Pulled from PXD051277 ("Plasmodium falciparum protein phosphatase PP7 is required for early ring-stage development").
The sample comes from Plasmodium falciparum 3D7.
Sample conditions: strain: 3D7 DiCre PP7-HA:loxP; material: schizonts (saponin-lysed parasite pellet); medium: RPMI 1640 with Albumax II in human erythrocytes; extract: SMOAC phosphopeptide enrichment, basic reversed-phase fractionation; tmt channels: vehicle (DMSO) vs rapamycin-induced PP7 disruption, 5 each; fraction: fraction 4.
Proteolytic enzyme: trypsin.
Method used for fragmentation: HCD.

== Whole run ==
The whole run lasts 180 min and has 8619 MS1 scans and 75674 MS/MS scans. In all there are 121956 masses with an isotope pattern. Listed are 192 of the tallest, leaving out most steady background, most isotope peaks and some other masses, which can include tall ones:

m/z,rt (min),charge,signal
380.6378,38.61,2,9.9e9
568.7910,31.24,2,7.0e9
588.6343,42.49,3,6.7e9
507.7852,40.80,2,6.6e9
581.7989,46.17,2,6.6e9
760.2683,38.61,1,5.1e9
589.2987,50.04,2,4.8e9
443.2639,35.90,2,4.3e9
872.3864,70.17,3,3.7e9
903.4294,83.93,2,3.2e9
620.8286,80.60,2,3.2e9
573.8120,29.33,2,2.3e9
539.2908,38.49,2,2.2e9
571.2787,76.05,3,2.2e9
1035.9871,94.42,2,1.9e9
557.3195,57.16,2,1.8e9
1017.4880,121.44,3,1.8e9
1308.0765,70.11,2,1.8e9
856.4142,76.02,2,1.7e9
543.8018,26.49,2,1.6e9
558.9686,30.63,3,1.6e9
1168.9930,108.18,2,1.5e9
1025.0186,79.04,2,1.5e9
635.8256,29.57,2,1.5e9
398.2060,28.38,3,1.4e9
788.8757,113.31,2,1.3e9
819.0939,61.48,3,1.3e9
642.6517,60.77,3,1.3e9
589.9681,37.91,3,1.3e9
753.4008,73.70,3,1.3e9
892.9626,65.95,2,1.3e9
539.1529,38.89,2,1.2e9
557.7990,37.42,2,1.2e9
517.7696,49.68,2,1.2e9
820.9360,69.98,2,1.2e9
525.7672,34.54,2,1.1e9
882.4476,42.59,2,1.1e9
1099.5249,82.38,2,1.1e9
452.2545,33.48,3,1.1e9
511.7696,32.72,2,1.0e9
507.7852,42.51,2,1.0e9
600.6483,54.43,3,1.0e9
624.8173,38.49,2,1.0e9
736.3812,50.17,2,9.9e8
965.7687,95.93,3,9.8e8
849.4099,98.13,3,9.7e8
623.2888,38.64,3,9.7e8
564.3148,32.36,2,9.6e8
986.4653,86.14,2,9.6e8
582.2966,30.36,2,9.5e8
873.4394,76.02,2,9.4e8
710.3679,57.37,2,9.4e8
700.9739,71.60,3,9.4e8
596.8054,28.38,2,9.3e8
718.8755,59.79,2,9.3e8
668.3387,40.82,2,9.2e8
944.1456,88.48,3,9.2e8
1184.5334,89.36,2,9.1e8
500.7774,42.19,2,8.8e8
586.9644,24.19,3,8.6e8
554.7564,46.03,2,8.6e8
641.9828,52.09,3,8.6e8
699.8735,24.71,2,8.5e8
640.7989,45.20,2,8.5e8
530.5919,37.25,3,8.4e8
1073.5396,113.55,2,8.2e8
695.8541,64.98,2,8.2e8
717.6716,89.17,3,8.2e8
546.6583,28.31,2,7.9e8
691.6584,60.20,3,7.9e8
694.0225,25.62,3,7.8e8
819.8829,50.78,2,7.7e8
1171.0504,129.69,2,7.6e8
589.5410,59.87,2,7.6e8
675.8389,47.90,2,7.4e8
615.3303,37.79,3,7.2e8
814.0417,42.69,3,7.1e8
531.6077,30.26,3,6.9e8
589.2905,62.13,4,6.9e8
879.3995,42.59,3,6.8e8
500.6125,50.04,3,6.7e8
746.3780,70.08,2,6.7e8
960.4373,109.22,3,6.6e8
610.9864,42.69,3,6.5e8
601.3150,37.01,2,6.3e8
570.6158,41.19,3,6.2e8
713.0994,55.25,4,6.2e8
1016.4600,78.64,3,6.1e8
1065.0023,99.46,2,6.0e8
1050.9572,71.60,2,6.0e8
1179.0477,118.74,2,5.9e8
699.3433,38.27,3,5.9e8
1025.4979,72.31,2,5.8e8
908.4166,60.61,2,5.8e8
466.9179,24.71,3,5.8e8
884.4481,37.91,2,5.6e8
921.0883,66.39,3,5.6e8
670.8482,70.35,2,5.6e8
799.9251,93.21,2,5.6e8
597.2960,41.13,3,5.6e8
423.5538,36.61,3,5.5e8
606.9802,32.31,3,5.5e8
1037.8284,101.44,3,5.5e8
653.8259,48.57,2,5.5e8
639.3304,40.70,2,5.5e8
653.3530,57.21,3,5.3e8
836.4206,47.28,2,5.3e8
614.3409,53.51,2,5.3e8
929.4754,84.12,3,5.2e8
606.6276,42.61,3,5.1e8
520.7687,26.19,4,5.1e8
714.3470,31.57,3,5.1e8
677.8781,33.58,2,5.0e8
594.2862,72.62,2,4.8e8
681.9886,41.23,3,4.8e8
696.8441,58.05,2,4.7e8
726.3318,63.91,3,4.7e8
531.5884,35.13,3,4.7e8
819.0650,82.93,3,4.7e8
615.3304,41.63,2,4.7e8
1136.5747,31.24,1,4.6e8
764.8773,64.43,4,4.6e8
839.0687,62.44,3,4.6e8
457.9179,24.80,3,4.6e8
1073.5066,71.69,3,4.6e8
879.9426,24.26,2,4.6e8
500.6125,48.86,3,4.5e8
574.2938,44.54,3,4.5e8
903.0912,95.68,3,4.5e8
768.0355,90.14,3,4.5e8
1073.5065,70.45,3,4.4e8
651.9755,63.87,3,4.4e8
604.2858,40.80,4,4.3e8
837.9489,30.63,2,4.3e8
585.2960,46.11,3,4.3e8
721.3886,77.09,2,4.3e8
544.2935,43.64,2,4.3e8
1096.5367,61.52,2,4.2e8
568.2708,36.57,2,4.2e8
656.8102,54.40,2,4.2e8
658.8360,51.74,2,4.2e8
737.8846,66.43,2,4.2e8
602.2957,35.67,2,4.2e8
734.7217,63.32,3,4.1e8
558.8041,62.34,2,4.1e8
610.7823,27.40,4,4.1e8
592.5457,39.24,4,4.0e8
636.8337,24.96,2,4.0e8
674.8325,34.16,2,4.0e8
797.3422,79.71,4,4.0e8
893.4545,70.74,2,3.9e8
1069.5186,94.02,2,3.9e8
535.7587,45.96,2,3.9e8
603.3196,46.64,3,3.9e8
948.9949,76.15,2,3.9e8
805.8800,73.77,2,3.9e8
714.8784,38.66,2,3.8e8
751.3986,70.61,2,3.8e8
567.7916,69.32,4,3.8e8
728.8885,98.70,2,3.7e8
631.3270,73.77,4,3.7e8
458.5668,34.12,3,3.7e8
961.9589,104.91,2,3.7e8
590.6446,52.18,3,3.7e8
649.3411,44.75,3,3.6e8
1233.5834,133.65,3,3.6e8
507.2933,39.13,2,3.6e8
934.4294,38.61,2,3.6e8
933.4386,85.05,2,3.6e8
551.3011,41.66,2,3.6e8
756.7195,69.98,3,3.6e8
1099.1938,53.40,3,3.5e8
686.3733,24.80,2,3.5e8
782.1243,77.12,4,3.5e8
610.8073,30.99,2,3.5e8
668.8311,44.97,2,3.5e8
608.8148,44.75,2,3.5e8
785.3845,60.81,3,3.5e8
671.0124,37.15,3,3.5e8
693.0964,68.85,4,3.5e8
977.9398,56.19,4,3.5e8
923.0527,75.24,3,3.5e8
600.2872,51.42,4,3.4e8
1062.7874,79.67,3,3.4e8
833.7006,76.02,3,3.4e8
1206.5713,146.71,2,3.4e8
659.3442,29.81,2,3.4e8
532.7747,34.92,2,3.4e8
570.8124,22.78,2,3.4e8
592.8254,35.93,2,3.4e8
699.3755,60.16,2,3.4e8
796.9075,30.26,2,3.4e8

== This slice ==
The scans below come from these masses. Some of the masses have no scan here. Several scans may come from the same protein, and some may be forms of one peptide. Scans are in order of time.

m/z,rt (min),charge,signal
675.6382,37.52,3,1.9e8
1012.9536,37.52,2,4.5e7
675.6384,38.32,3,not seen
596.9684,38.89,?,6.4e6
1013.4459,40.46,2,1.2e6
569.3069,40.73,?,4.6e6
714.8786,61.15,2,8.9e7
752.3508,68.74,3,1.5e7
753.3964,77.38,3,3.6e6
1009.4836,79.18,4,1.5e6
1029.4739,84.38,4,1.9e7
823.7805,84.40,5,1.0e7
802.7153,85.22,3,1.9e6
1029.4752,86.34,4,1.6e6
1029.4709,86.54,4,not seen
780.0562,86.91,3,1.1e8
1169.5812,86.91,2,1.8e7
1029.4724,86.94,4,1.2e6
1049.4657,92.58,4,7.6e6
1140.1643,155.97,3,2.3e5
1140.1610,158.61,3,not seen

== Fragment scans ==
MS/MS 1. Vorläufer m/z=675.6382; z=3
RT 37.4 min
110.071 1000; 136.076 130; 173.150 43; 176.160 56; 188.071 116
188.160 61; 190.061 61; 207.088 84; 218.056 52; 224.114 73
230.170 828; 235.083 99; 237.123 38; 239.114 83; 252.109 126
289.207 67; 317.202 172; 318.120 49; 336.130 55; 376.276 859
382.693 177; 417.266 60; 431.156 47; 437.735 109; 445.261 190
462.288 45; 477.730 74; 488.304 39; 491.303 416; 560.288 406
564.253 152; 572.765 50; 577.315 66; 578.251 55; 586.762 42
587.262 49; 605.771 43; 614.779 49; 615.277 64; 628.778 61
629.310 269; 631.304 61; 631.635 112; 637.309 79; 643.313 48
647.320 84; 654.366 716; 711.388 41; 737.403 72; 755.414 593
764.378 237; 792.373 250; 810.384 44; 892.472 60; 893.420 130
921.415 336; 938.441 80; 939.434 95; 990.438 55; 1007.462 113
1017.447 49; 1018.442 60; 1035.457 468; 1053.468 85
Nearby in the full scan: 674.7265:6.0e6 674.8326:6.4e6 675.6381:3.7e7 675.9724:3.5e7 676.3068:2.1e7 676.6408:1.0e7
Candidates, best first:
1) (+229.16)-SQDS(+79.97)YENHTYDK(+229.16): 0.95
2) (+229.16)-SQDSYENHT(+79.97)YDK(+229.16): 0.05
Labelled peaks (top candidate): 110.071 -> immonium H | 136.076 -> immonium Y | 224.114 -> int. NH-CO | 230.170 -> tag ion | 239.114 -> int. HT | 252.109 -> int. NH | 289.207 -> a1 | 317.202 -> b1 | 376.276 -> y1 | 417.266 -> a2 | 437.735 -> y5-H2O++ | 445.261 -> b2 | 491.303 -> y2 | 560.288 -> b3 | 586.762 -> b8-H3PO4++ | 587.262 -> b8-H3PO4++ M+1 | 629.310 -> b4-H3PO4 | 654.366 -> y3 | 737.403 -> y4-H2O | 755.414 -> y4 | 792.373 -> b5-H3PO4 | 892.472 -> y5 | 921.415 -> b6-H3PO4 | 1035.457 -> b7-H3PO4

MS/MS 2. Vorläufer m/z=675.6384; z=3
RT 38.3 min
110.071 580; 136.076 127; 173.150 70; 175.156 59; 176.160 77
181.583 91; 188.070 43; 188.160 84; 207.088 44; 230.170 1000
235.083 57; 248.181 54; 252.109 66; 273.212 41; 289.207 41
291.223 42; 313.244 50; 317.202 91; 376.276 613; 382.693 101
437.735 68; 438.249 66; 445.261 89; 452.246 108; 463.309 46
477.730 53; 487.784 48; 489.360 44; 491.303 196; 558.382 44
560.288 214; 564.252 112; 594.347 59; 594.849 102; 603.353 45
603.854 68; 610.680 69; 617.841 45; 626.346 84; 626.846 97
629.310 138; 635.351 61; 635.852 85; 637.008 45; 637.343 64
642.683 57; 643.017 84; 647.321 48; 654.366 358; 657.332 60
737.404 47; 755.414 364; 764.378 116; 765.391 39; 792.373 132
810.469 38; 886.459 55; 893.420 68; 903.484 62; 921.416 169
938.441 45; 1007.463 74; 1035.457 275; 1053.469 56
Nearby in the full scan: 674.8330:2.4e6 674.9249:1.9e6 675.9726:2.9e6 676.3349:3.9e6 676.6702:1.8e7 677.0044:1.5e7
The same precursor as scan 1. The peaks in common include that scan's b1, b2, b3, y1, y2, y3 and y4.
Candidates, best first:
1) (+229.16)-SQDS(+79.97)YENHTYDK(+229.16): 0.95
Labelled peaks: 110.071 -> immonium H | 136.076 -> immonium Y | 230.170 -> tag ion | 252.109 -> int. NH | 289.207 -> a1 | 317.202 -> b1 | 376.276 -> y1 | 437.735 -> y5-H2O++ | 445.261 -> b2 | 491.303 -> y2 | 560.288 -> b3 | 629.310 -> b4-H3PO4 | 637.343 -> y3-NH3 | 654.366 -> y3 | 737.404 -> y4-H2O | 755.414 -> y4 | 792.373 -> b5-H3PO4 | 921.416 -> b6-H3PO4 | 1035.457 -> b7-H3PO4

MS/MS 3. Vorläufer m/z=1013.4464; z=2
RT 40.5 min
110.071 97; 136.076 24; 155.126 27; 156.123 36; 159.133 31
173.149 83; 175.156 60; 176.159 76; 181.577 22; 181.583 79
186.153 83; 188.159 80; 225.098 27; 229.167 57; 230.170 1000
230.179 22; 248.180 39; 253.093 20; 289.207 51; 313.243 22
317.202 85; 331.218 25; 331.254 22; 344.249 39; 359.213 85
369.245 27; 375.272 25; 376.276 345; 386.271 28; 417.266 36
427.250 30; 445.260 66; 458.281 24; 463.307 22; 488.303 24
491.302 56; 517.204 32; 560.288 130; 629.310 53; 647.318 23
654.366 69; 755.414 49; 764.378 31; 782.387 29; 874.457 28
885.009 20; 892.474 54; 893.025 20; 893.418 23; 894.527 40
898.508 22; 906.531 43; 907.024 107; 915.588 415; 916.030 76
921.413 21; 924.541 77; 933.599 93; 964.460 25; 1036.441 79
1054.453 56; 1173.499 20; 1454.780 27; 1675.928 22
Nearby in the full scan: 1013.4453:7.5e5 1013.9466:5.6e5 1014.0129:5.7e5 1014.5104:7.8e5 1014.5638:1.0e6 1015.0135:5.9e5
Relative to scan 2, this peptide measures about 0.98 Da heavier. Shared peaks include that scan's b1, b2, b3, y1, y2, y3 and y4.
Candidates, best first:
1) (+229.16)-SQDSY(+79.97)EN(+0.98)HTYDK(+229.16): 0.80
Labelled peaks: 110.071 -> immonium H | 136.076 -> immonium Y | 230.170 -> tag ion | 289.207 -> a1 | 317.202 -> b1 | 376.276 -> y1 | 417.266 -> a2 | 427.250 -> b2-H2O | 445.260 -> b2 | 491.302 -> y2 | 517.204 -> int. N(+0.98)HTY | 560.288 -> b3 | 629.310 -> b4-H2O | 647.318 -> b4 | 654.366 -> y3 | 755.414 -> y4 | 874.457 -> y5-H2O | 892.474 -> y5 | 964.460 -> prec-H3PO4++

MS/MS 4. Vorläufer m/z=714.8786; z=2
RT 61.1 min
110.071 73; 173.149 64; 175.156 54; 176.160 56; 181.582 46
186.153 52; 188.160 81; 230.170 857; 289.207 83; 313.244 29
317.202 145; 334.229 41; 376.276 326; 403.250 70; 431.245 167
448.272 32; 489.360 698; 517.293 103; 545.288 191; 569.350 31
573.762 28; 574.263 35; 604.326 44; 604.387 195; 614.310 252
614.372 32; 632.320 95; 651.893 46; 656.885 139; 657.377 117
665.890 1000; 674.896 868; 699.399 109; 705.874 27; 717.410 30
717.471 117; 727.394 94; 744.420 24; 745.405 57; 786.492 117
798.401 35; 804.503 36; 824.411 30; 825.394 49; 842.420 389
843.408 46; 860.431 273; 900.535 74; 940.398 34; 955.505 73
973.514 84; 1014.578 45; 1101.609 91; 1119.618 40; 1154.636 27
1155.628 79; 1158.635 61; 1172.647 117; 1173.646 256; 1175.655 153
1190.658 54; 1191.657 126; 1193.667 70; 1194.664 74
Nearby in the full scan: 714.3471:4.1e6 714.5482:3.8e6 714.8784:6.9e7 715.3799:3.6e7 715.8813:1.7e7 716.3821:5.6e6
Candidates, best first:
1) (+229.16)-SNNS(+79.97)IDLK(+229.16): 0.99
Labelled peaks: 230.170 -> tag ion | 289.207 -> a1 | 317.202 -> b1 | 376.276 -> y1 | 403.250 -> a2 | 431.245 -> b2 | 489.360 -> y2 | 517.293 -> a3 | 545.288 -> b3 | 604.387 -> y3 | 614.310 -> b4-H3PO4 | 665.890 -> prec-H3PO4++ | 705.874 -> prec-H2O++ | 717.471 -> y4 | 727.394 -> b5-H3PO4 | 786.492 -> y5-H3PO4 | 842.420 -> b6-H3PO4 | 900.535 -> y6-H3PO4 | 940.398 -> b6 | 955.505 -> b7-H3PO4 | 1014.578 -> y7-H3PO4

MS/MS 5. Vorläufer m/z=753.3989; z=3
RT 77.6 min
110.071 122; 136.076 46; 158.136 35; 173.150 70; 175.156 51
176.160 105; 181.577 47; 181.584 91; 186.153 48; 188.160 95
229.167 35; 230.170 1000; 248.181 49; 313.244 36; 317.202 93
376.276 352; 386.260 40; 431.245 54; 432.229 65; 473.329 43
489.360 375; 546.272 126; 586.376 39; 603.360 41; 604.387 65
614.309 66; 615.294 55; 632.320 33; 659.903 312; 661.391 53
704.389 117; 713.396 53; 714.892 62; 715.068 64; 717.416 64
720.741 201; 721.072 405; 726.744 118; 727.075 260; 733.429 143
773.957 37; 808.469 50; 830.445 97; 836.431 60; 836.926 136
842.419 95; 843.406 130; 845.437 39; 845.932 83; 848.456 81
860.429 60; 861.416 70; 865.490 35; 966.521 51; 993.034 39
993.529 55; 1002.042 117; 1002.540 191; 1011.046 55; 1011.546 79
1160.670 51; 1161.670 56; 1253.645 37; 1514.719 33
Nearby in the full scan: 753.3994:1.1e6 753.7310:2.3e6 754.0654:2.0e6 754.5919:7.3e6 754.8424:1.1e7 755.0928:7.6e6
Relative to scan 4, the neutral mass is about 829.43 Da heavier. The peaks in common include scan 4's b1, b2, y1, y2 and y3.
Candidates, best first:
1) (+229.16)-SNNS(+79.97)IDLK(+229.16)DEDIK(+229.16): 0.99
Labelled peaks: 230.170 -> tag ion | 317.202 -> b1 | 376.276 -> y1 | 431.245 -> b2 | 489.360 -> y2 | 586.376 -> y3-H2O | 603.360 -> y6++ | 604.387 -> y3 | 614.309 -> b4-H3PO4 | 659.903 -> y7++ | 717.416 -> y8++ | 720.741 -> prec-H3PO4+++ | 721.072 -> prec-H3PO4+++ M+1 | 733.429 -> y4 | 773.957 -> y9++ | 808.469 -> y10-H3PO4++ | 830.445 -> y5-H2O | 836.431 -> b11-H3PO4++ | 842.419 -> b6-H3PO4 | 848.456 -> y5 | 865.490 -> y11-H3PO4++

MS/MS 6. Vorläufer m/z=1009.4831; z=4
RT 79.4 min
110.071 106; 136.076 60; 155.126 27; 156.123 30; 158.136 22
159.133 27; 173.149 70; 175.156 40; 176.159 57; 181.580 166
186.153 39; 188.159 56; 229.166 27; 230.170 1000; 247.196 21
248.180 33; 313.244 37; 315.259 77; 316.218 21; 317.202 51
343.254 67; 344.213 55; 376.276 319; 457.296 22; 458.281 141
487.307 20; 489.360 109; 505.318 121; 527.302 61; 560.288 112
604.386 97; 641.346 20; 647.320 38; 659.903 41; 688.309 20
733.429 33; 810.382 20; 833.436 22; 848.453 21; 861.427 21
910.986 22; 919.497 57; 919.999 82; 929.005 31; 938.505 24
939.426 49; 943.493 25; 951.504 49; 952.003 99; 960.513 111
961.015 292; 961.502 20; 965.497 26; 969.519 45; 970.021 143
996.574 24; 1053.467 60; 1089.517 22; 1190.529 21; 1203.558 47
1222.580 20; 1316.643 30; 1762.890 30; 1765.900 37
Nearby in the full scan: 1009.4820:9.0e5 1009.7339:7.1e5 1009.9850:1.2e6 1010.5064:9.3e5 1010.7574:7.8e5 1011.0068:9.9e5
Candidates, best first:
1) (+229.16)-SQDSYENHTYDK(+229.16)S(+79.97)NNS(+79.97)IDLK(+229.16)DEDIK(+229.16): 0.20
2) (+229.16)-SQDSYENHTY(+79.97)DK(+229.16)SNNS(+79.97)IDLK(+229.16)DEDIK(+229.16): 0.15
3) (+229.16)-SQDSYENHTY(+79.97)DK(+229.16)S(+79.97)NNSIDLK(+229.16)DEDIK(+229.16): 0.15
4) (+229.16)-SQDSYENHT(+79.97)YDK(+229.16)SNNS(+79.97)IDLK(+229.16)DEDIK(+229.16): 0.15
Labelled peaks (top candidate): 110.071 -> immonium H | 136.076 -> immonium Y | 230.170 -> tag ion | 317.202 -> b1 | 376.276 -> y1 | 489.360 -> y2 | 560.288 -> b3 | 604.386 -> y3 | 647.320 -> b4 | 659.903 -> y7++ | 733.429 -> y4 | 810.382 -> b5 | 848.453 -> y5 | 939.426 -> b6 | 1053.467 -> b7 | 1190.529 -> b8

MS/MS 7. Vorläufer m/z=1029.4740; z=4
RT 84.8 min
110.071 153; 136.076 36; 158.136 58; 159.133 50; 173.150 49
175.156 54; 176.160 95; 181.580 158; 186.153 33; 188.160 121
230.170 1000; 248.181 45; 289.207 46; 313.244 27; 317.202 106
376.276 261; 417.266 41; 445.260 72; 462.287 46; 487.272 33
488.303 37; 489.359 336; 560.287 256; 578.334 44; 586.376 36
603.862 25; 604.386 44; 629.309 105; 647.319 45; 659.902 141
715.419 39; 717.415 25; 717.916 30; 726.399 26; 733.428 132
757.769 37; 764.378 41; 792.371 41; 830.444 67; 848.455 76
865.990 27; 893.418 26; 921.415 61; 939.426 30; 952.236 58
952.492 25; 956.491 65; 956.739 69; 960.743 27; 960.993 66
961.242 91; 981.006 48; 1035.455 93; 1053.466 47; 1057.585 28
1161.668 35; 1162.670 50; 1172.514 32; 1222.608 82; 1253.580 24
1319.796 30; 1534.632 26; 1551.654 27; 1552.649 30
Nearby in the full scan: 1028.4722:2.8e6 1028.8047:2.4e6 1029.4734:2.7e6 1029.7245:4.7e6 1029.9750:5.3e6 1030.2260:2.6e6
Relative to scan 5, the neutral mass is about 1856.69 Da heavier. The peaks in common include that scan's b1, y1, y2, y3, y4, y5, y7++ and y8++.
Candidates, best first:
1) (+229.16)-SQDSYENHT(+79.97)YDK(+229.16)S(+79.97)NNS(+79.97)IDLK(+229.16)DEDIK(+229.16): 0.70
2) (+229.16)-SQDSYENHT(+79.97)Y(+79.97)DK(+229.16)S(+79.97)NNSIDLK(+229.16)DEDIK(+229.16): 0.05
3) (+229.16)-SQDSYENHT(+79.97)Y(+79.97)DK(+229.16)SNNS(+79.97)IDLK(+229.16)DEDIK(+229.16): 0.05
Labelled peaks (top candidate): 110.071 -> immonium H | 136.076 -> immonium Y | 230.170 -> tag ion | 289.207 -> a1 | 317.202 -> b1 | 376.276 -> y1 | 417.266 -> a2 | 445.260 -> b2 | 489.359 -> y2 | 560.287 -> b3 | 586.376 -> y3-H2O | 604.386 -> y3 | 629.309 -> b4-H2O | 647.319 -> b4 | 659.902 -> y7++ | 715.419 -> y4-H2O | 717.415 -> y8++ | 717.916 -> y8++ M+1 | 733.428 -> y4 | 792.371 -> b5-H2O | 830.444 -> y5-H2O | 848.455 -> y5 | 921.415 -> b6-H2O | 939.426 -> b6 | 1035.455 -> b7-H2O | 1053.466 -> b7 | 1172.514 -> b8-H2O | 1551.654 -> b11-H3PO4 | 1552.649 -> b11-H3PO4 M+1

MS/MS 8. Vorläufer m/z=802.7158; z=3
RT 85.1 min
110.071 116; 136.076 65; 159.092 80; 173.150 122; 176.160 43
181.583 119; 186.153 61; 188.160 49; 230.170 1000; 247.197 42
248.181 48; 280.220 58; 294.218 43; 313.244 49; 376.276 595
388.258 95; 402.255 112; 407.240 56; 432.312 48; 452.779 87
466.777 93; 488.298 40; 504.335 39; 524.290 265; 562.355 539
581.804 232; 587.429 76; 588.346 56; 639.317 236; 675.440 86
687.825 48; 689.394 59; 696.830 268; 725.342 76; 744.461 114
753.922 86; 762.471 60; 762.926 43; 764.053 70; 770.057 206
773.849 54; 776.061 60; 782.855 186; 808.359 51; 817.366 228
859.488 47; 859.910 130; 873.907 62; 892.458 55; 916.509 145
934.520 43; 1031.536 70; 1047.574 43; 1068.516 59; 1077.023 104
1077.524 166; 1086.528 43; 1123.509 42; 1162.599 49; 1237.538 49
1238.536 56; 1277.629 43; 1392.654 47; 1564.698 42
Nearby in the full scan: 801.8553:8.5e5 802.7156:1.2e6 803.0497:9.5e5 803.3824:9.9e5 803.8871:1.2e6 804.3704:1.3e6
Candidates, best first:
1) (+229.16)-K(+229.16)SEEDDDDGDS(+79.97)IWK(+229.16): 0.99
Labelled peaks: 159.092 -> immonium W | 230.170 -> tag ion | 294.218 -> b1++ | 376.276 -> y1 | 402.255 -> b3++ | 466.777 -> b4++ | 524.290 -> b5++ | 562.355 -> y2 | 581.804 -> b6++ | 587.429 -> b1 | 639.317 -> b7++ | 675.440 -> y3 | 687.825 -> b8-H2O++ | 696.830 -> b8++ | 725.342 -> b9++ | 744.461 -> y4-H3PO4 | 770.057 -> prec-H3PO4+++ | 773.849 -> b10-H2O++ | 782.855 -> b10++ | 817.366 -> b11-H3PO4++ | 859.488 -> y5-H3PO4 | 873.907 -> b12-H3PO4++ | 916.509 -> y6-H3PO4 | 1031.536 -> y7-H3PO4 | 1047.574 -> b5 | 1162.599 -> b6 | 1277.629 -> b7 | 1392.654 -> b8 | 1564.698 -> b10

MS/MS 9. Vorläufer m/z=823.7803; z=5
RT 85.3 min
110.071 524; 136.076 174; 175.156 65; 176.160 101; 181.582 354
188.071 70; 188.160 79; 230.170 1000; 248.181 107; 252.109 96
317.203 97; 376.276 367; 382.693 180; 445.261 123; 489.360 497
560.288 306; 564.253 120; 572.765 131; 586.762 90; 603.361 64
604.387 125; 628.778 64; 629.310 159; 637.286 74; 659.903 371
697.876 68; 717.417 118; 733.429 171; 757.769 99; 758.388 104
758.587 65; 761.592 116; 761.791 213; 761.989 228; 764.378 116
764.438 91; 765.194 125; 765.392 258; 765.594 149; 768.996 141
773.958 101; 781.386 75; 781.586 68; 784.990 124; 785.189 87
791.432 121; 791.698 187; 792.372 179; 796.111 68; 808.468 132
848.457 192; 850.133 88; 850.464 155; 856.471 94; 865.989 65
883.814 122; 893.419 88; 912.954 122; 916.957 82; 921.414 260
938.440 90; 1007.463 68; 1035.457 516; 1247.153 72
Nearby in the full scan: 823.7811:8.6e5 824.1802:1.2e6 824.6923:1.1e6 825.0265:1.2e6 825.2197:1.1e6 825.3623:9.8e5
Candidates, best first:
1) (+229.16)-SQDS(+79.97)YENHTYDK(+229.16)S(+79.97)NNS(+79.97)IDLK(+229.16)DEDIK(+229.16): 0.45
2) (+229.16)-SQDS(+79.97)YENHTY(+79.97)DK(+229.16)SNNS(+79.97)IDLK(+229.16)DEDIK(+229.16): 0.35
3) (+229.16)-SQDS(+79.97)YENHTY(+79.97)DK(+229.16)S(+79.97)NNSIDLK(+229.16)DEDIK(+229.16): 0.10
Labelled peaks (top candidate): 110.071 -> immonium H | 136.076 -> immonium Y | 230.170 -> tag ion | 252.109 -> int. NH | 317.203 -> b1 | 376.276 -> y1 | 445.261 -> b2 | 489.360 -> y2 | 560.288 -> b3 | 586.762 -> b8-H3PO4++ | 603.361 -> y6++ | 604.387 -> y3 | 629.310 -> b4-H3PO4 | 637.286 -> b9-H3PO4++ | 659.903 -> y7++ | 717.417 -> y8++ | 733.429 -> y4 | 773.958 -> y9++ | 792.372 -> b5-H3PO4 | 808.468 -> y10-H3PO4++ | 848.457 -> y5 | 921.414 -> b6-H3PO4 | 1035.457 -> b7-H3PO4

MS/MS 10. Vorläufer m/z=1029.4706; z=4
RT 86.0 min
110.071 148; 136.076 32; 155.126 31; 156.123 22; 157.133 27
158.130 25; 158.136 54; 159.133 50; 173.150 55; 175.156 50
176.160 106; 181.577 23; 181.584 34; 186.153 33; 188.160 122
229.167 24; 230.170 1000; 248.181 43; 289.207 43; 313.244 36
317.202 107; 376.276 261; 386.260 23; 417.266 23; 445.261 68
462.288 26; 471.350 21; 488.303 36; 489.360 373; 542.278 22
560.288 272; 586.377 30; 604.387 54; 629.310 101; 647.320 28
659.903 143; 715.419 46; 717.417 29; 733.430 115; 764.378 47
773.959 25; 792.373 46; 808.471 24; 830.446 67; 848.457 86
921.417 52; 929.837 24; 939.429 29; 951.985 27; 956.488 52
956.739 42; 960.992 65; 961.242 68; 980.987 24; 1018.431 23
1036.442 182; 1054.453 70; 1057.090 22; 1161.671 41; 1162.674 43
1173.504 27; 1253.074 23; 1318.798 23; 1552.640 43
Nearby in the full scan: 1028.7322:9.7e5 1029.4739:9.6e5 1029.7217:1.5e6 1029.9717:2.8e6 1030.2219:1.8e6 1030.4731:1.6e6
Candidates, best first:
1) (+229.16)-SQDSYENHT(+79.97)YDK(+229.16)S(+79.97)NNS(+79.97)IDLK(+229.16)DEDIK(+229.16): 0.35
2) (+229.16)-SQDSYENHTY(+79.97)DK(+229.16)S(+79.97)NNS(+79.97)IDLK(+229.16)DEDIK(+229.16): 0.25
3) (+229.16)-SQDSYENHT(+79.97)Y(+79.97)DK(+229.16)SNNS(+79.97)IDLK(+229.16)DEDIK(+229.16): 0.25
4) (+229.16)-SQDSYENHT(+79.97)Y(+79.97)DK(+229.16)S(+79.97)NNSIDLK(+229.16)DEDIK(+229.16): 0.05
Labelled peaks (top candidate): 110.071 -> immonium H | 136.076 -> immonium Y | 230.170 -> tag ion | 289.207 -> a1 | 317.202 -> b1 | 376.276 -> y1 | 417.266 -> a2 | 445.261 -> b2 | 471.350 -> y2-H2O | 489.360 -> y2 | 542.278 -> b3-H2O | 560.288 -> b3 | 586.377 -> y3-H2O | 604.387 -> y3 | 629.310 -> b4-H2O | 647.320 -> b4 | 659.903 -> y7++ | 715.419 -> y4-H2O | 717.417 -> y8++ | 733.430 -> y4 | 773.959 -> y9++ | 792.373 -> b5-H2O | 808.471 -> y10-H3PO4++ | 830.446 -> y5-H2O | 848.457 -> y5 | 921.417 -> b6-H2O | 939.429 -> b6 | 1036.442 -> b7-NH3 | 1173.504 -> b8-NH3 | 1318.798 -> y7

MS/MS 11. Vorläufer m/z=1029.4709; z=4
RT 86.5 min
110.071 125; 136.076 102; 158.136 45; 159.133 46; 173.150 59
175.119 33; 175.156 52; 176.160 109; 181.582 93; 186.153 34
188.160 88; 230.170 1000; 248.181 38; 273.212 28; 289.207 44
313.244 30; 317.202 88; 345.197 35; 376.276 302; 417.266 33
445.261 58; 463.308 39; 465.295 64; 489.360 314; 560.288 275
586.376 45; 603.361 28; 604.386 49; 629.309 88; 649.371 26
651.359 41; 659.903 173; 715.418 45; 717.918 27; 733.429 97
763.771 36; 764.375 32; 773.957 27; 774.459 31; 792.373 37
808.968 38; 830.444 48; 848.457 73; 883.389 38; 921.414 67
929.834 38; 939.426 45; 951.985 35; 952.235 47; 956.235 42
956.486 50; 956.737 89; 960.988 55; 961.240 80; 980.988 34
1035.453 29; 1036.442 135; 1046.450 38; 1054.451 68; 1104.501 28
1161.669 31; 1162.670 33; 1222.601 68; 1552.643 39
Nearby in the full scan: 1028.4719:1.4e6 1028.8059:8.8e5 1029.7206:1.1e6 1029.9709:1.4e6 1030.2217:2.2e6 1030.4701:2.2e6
Candidates, best first:
1) (+229.16)-SQDS(+79.97)YENHTYDK(+229.16)S(+79.97)NNS(+79.97)IDLK(+229.16)DEDIK(+229.16): 0.20
2) (+229.16)-SQDS(+79.97)YENHT(+79.97)YDK(+229.16)SNNS(+79.97)IDLK(+229.16)DEDIK(+229.16): 0.15
3) (+229.16)-SQDS(+79.97)YENHT(+79.97)YDK(+229.16)S(+79.97)NNSIDLK(+229.16)DEDIK(+229.16): 0.15
4) (+229.16)-SQDS(+79.97)YENHTY(+79.97)DK(+229.16)S(+79.97)NNSIDLK(+229.16)DEDIK(+229.16): 0.15
Labelled peaks (top candidate): 110.071 -> immonium H | 136.076 -> immonium Y | 230.170 -> tag ion | 289.207 -> a1 | 317.202 -> b1 | 376.276 -> y1 | 417.266 -> a2 | 445.261 -> b2 | 489.360 -> y2 | 560.288 -> b3 | 586.376 -> y3-H2O | 603.361 -> y6++ | 604.386 -> y3 | 629.309 -> b4-H3PO4 | 659.903 -> y7++ | 715.418 -> y4-H2O | 733.429 -> y4 | 773.957 -> y9++ | 774.459 -> y9++ M+1 | 792.373 -> b5-H3PO4 | 830.444 -> y5-H2O | 848.457 -> y5 | 921.414 -> b6-H3PO4 | 1035.453 -> b7-H3PO4

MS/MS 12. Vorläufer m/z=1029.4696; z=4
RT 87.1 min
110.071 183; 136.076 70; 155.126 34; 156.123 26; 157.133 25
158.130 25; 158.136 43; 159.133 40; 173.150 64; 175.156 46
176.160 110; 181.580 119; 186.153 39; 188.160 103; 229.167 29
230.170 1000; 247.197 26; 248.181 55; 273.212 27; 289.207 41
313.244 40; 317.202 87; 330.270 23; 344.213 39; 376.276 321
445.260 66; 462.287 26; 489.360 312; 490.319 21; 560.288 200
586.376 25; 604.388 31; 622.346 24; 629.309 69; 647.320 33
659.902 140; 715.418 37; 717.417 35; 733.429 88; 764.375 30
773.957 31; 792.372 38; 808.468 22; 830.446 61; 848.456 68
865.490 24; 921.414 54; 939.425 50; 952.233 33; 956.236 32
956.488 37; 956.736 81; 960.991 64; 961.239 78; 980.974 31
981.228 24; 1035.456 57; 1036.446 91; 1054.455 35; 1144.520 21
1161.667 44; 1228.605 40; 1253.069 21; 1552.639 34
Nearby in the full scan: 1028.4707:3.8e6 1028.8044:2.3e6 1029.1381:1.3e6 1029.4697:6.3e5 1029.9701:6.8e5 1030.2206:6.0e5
Candidates, best first:
1) (+229.16)-SQDSYENHT(+79.97)YDK(+229.16)S(+79.97)NNS(+79.97)IDLK(+229.16)DEDIK(+229.16): 0.25
2) (+229.16)-SQDSYENHT(+79.97)Y(+79.97)DK(+229.16)SNNS(+79.97)IDLK(+229.16)DEDIK(+229.16): 0.20
3) (+229.16)-SQDSYENHTY(+79.97)DK(+229.16)S(+79.97)NNS(+79.97)IDLK(+229.16)DEDIK(+229.16): 0.15
4) (+229.16)-SQDS(+79.97)YENHT(+79.97)YDK(+229.16)SNNS(+79.97)IDLK(+229.16)DEDIK(+229.16): 0.10
Labelled peaks (top candidate): 110.071 -> immonium H | 136.076 -> immonium Y | 230.170 -> tag ion | 289.207 -> a1 | 317.202 -> b1 | 376.276 -> y1 | 445.260 -> b2 | 489.360 -> y2 | 560.288 -> b3 | 586.376 -> y3-H2O | 604.388 -> y3 | 629.309 -> b4-H2O | 647.320 -> b4 | 659.902 -> y7++ | 715.418 -> y4-H2O | 717.417 -> y8++ | 733.429 -> y4 | 773.957 -> y9++ | 792.372 -> b5-H2O | 808.468 -> y10-H3PO4++ | 830.446 -> y5-H2O | 848.456 -> y5 | 865.490 -> y11-H3PO4++ | 921.414 -> b6-H2O | 939.425 -> b6 | 1035.456 -> b7-H2O | 1036.446 -> b7-NH3

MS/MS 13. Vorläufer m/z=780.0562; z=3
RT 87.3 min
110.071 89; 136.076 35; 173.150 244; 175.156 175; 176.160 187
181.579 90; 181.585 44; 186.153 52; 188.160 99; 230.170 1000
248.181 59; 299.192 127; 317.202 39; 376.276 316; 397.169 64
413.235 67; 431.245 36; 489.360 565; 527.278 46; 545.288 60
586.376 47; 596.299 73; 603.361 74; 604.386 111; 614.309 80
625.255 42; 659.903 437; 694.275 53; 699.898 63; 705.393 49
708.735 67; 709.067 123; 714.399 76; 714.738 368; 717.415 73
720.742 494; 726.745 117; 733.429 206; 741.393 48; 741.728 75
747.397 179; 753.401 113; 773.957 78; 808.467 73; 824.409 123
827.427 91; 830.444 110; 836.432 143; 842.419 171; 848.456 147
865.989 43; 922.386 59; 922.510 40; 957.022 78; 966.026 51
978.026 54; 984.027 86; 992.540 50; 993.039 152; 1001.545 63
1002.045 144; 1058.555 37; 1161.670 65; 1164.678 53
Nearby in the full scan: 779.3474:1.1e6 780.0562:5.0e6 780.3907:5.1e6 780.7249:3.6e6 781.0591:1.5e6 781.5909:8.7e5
Compared with scan 5, this peptide measures about 79.97 Da heavier. The peaks in common include that scan's y2, y3, y4, y5, y6++, y7++, y8++ and y9++. Moved by the same mass: that scan's b1 to 397.169.
Candidates, best first:
1) (+229.16)-S(+79.97)NNS(+79.97)IDLK(+229.16)DEDIK(+229.16): 0.99
Labelled peaks: 230.170 -> tag ion | 376.276 -> y1 | 397.169 -> b1 | 413.235 -> b2-H3PO4 | 489.360 -> y2 | 527.278 -> b3-H3PO4 | 586.376 -> y3-H2O | 603.361 -> y6++ | 604.386 -> y3 | 625.255 -> b3 | 659.903 -> y7++ | 694.275 -> b4-H3PO4 | 717.415 -> y8++ | 733.429 -> y4 | 747.397 -> prec-H3PO4+++ | 773.957 -> y9++ | 808.467 -> y10-H3PO4++ | 830.444 -> y5-H2O | 848.456 -> y5 | 922.386 -> b6-H3PO4 | 922.510 -> y12-H3PO4++

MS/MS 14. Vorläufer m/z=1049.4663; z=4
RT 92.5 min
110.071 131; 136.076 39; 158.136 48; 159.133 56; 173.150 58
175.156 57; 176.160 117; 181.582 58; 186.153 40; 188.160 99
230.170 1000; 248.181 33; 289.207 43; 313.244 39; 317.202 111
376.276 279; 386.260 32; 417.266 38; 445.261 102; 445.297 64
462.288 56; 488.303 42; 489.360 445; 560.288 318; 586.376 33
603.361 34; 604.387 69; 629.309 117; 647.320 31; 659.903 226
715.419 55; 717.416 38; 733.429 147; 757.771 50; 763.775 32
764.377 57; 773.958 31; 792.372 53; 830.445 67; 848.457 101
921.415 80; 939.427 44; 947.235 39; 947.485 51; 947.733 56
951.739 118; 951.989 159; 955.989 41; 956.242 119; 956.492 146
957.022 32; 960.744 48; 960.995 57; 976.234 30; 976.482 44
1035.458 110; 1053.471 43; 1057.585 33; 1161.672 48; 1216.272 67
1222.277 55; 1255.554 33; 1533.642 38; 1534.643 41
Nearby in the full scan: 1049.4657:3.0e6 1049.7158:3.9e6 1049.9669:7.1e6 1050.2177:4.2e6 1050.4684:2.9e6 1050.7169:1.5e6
Against scan 13, this peptide measures about 1856.69 Da heavier. Recurring here: that scan's y2, y3, y4, y5, y6++, y7++, y8++ and y9++.
Candidates, best first:
1) (+229.16)-SQDSYENHT(+79.97)Y(+79.97)DK(+229.16)S(+79.97)NNS(+79.97)IDLK(+229.16)DEDIK(+229.16): 0.80
Labelled peaks: 110.071 -> immonium H | 136.076 -> immonium Y | 230.170 -> tag ion | 289.207 -> a1 | 317.202 -> b1 | 376.276 -> y1 | 417.266 -> a2 | 445.261 -> b2 | 489.360 -> y2 | 560.288 -> b3 | 586.376 -> y3-H2O | 603.361 -> y6++ | 604.387 -> y3 | 629.309 -> b4-H2O | 647.320 -> b4 | 659.903 -> y7++ | 715.419 -> y4-H2O | 717.416 -> y8++ | 733.429 -> y4 | 773.958 -> y9++ | 792.372 -> b5-H2O | 830.445 -> y5-H2O | 848.457 -> y5 | 921.415 -> b6-H2O | 939.427 -> b6 | 1035.458 -> b7-H2O | 1053.471 -> b7

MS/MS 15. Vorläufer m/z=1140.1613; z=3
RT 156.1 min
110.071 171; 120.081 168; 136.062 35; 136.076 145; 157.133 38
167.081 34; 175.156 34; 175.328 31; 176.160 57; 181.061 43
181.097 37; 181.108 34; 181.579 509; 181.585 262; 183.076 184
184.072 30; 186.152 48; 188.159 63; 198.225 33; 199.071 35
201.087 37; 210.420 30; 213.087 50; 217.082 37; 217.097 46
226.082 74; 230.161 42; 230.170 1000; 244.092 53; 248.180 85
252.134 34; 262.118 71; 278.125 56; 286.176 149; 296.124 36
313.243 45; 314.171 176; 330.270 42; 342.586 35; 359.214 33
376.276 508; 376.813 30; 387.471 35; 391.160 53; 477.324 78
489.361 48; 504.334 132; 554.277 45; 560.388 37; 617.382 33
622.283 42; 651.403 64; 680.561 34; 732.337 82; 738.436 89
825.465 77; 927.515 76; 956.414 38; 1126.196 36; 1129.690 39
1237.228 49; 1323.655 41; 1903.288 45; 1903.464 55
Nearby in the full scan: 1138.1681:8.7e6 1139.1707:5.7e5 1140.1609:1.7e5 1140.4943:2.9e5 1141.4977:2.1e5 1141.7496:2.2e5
Candidates, best first:
1) (+42.01)-SAIFNESELSGLDAHS(+79.97)AFGNNET(+79.97)SSFQK(+229.16): 0.25
2) (+42.01)-SAIFNESELS(+79.97)GLDAHSAFGNNET(+79.97)SSFQK(+229.16): 0.20
3) (+42.01)-SAIFNESELS(+79.97)GLDAHS(+79.97)AFGNNETSSFQK(+229.16): 0.10
4) (+42.01)-SAIFNES(+79.97)ELSGLDAHSAFGNNET(+79.97)SSFQK(+229.16): 0.10
Labelled peaks (top candidate): 110.071 -> immonium H | 120.081 -> immonium F | 183.076 -> b2-H2O | 201.087 -> b2 | 230.170 -> tag ion | 286.176 -> a3 | 314.171 -> b3 | 376.276 -> y1 | 391.160 -> int. FNE | 504.334 -> y2 | 651.403 -> y3 | 738.436 -> y4 | 825.465 -> y5

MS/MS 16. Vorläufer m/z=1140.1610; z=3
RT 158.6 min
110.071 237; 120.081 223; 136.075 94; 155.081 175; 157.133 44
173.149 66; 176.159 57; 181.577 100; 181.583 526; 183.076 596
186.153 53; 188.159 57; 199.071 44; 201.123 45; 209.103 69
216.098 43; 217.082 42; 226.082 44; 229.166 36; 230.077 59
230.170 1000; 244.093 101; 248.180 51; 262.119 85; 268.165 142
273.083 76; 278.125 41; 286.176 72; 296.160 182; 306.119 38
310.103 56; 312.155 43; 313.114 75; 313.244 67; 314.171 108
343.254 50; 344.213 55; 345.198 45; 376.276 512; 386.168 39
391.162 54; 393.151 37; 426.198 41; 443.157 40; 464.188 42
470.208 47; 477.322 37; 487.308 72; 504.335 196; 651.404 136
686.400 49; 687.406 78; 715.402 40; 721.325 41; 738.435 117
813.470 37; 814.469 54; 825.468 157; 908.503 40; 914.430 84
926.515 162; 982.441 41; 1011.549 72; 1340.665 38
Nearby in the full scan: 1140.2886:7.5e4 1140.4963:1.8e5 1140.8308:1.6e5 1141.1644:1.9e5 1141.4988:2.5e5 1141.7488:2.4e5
Candidates, best first:
1) (+42.01)-SAIFNESELS(+79.97)GLDAHS(+79.97)AFGNNETSSFQK(+229.16): 0.25
2) (+42.01)-SAIFNES(+79.97)ELS(+79.97)GLDAHSAFGNNETSSFQK(+229.16): 0.25
3) (+42.01)-SAIFNES(+79.97)ELSGLDAHS(+79.97)AFGNNETSSFQK(+229.16): 0.15
4) (+42.01)-S(+79.97)AIFNESELS(+79.97)GLDAHSAFGNNETSSFQK(+229.16): 0.10
Labelled peaks (top candidate): 110.071 -> immonium H | 120.081 -> immonium F | 183.076 -> b2-H2O | 230.170 -> tag ion | 286.176 -> a3 | 296.160 -> b3-H2O | 314.171 -> b3 | 376.276 -> y1 | 391.162 -> int. FNE | 487.308 -> y2-NH3 | 504.335 -> y2 | 651.404 -> y3 | 738.435 -> y4 | 825.468 -> y5 | 908.503 -> y6-H2O | 926.515 -> y6 | 1340.665 -> y10

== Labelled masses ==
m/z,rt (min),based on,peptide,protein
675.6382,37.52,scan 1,(+229.16)-SQDS(+79.97)YENHTYDK(+229.16) (site uncertain),"Regulator of chromosome condensation, putative (C0H4M6)"
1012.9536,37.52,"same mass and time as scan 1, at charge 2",(+229.16)-SQDS(+79.97)YENHTYDK(+229.16) (site uncertain),"Regulator of chromosome condensation, putative (C0H4M6)"
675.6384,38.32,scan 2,(+229.16)-SQDS(+79.97)YENHTYDK(+229.16),"Regulator of chromosome condensation, putative (C0H4M6)"
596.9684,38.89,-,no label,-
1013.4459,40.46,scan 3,(+229.16)-SQDSY(+79.97)EN(+0.98)HTYDK(+229.16) (uncertain),"Regulator of chromosome condensation, putative (C0H4M6), if the peptide is right"
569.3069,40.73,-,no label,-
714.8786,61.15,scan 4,(+229.16)-SNNS(+79.97)IDLK(+229.16),"Regulator of chromosome condensation, putative (C0H4M6)"
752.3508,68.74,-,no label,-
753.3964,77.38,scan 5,(+229.16)-SNNS(+79.97)IDLK(+229.16)DEDIK(+229.16),"Regulator of chromosome condensation, putative (C0H4M6)"
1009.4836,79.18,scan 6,(+229.16)-SQDSYENHTYDK(+229.16)S(+79.97)NNS(+79.97)IDLK(+229.16)DEDIK(+229.16) (only a guess),"Regulator of chromosome condensation, putative (C0H4M6), if the peptide is right"
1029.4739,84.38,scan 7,(+229.16)-SQDSYENHT(+79.97)YDK(+229.16)S(+79.97)NNS(+79.97)IDLK(+229.16)DEDIK(+229.16) (uncertain),"Regulator of chromosome condensation, putative (C0H4M6), if the peptide is right"
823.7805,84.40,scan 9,(+229.16)-SQDS(+79.97)YENHTYDK(+229.16)S(+79.97)NNS(+79.97)IDLK(+229.16)DEDIK(+229.16) (site uncertain),"Regulator of chromosome condensation, putative (C0H4M6)"
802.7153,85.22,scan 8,(+229.16)-K(+229.16)SEEDDDDGDS(+79.97)IWK(+229.16),DNA replication licensing factor MCM6 (Q8IDF0)
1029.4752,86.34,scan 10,(+229.16)-SQDSYENHT(+79.97)YDK(+229.16)S(+79.97)NNS(+79.97)IDLK(+229.16)DEDIK(+229.16) (site uncertain),"Regulator of chromosome condensation, putative (C0H4M6)"
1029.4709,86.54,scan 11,(+229.16)-SQDS(+79.97)YENHTYDK(+229.16)S(+79.97)NNS(+79.97)IDLK(+229.16)DEDIK(+229.16) (only a guess),"Regulator of chromosome condensation, putative (C0H4M6), if the peptide is right"
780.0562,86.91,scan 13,(+229.16)-S(+79.97)NNS(+79.97)IDLK(+229.16)DEDIK(+229.16),"Regulator of chromosome condensation, putative (C0H4M6)"
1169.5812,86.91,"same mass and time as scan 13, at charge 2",(+229.16)-S(+79.97)NNS(+79.97)IDLK(+229.16)DEDIK(+229.16),"Regulator of chromosome condensation, putative (C0H4M6)"
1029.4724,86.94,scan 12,(+229.16)-SQDSYENHT(+79.97)YDK(+229.16)S(+79.97)NNS(+79.97)IDLK(+229.16)DEDIK(+229.16) (only a guess),"Regulator of chromosome condensation, putative (C0H4M6), if the peptide is right"
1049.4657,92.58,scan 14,(+229.16)-SQDSYENHT(+79.97)Y(+79.97)DK(+229.16)S(+79.97)NNS(+79.97)IDLK(+229.16)DEDIK(+229.16) (uncertain),"Regulator of chromosome condensation, putative (C0H4M6), if the peptide is right"
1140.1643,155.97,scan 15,(+42.01)-SAIFNESELSGLDAHS(+79.97)AFGNNET(+79.97)SSFQK(+229.16) (only a guess),"DNA replication licensing factor MCM6 (Q8IDF0), if the peptide is right"
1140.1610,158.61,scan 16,(+42.01)-SAIFNESELS(+79.97)GLDAHS(+79.97)AFGNNETSSFQK(+229.16) (only a guess),"DNA replication licensing factor MCM6 (Q8IDF0), if the peptide is right"

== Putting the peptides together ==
- Scans 1, 2, 4, 5, 9, 10 and 13: 4 peptides of Regulator of chromosome condensation, putative (PF3D7_0711500, C0H4M6). These scans cover residues 175-199 of its 688 residues. Scans 3, 6, 7, 11, 12 and 14 may belong here too.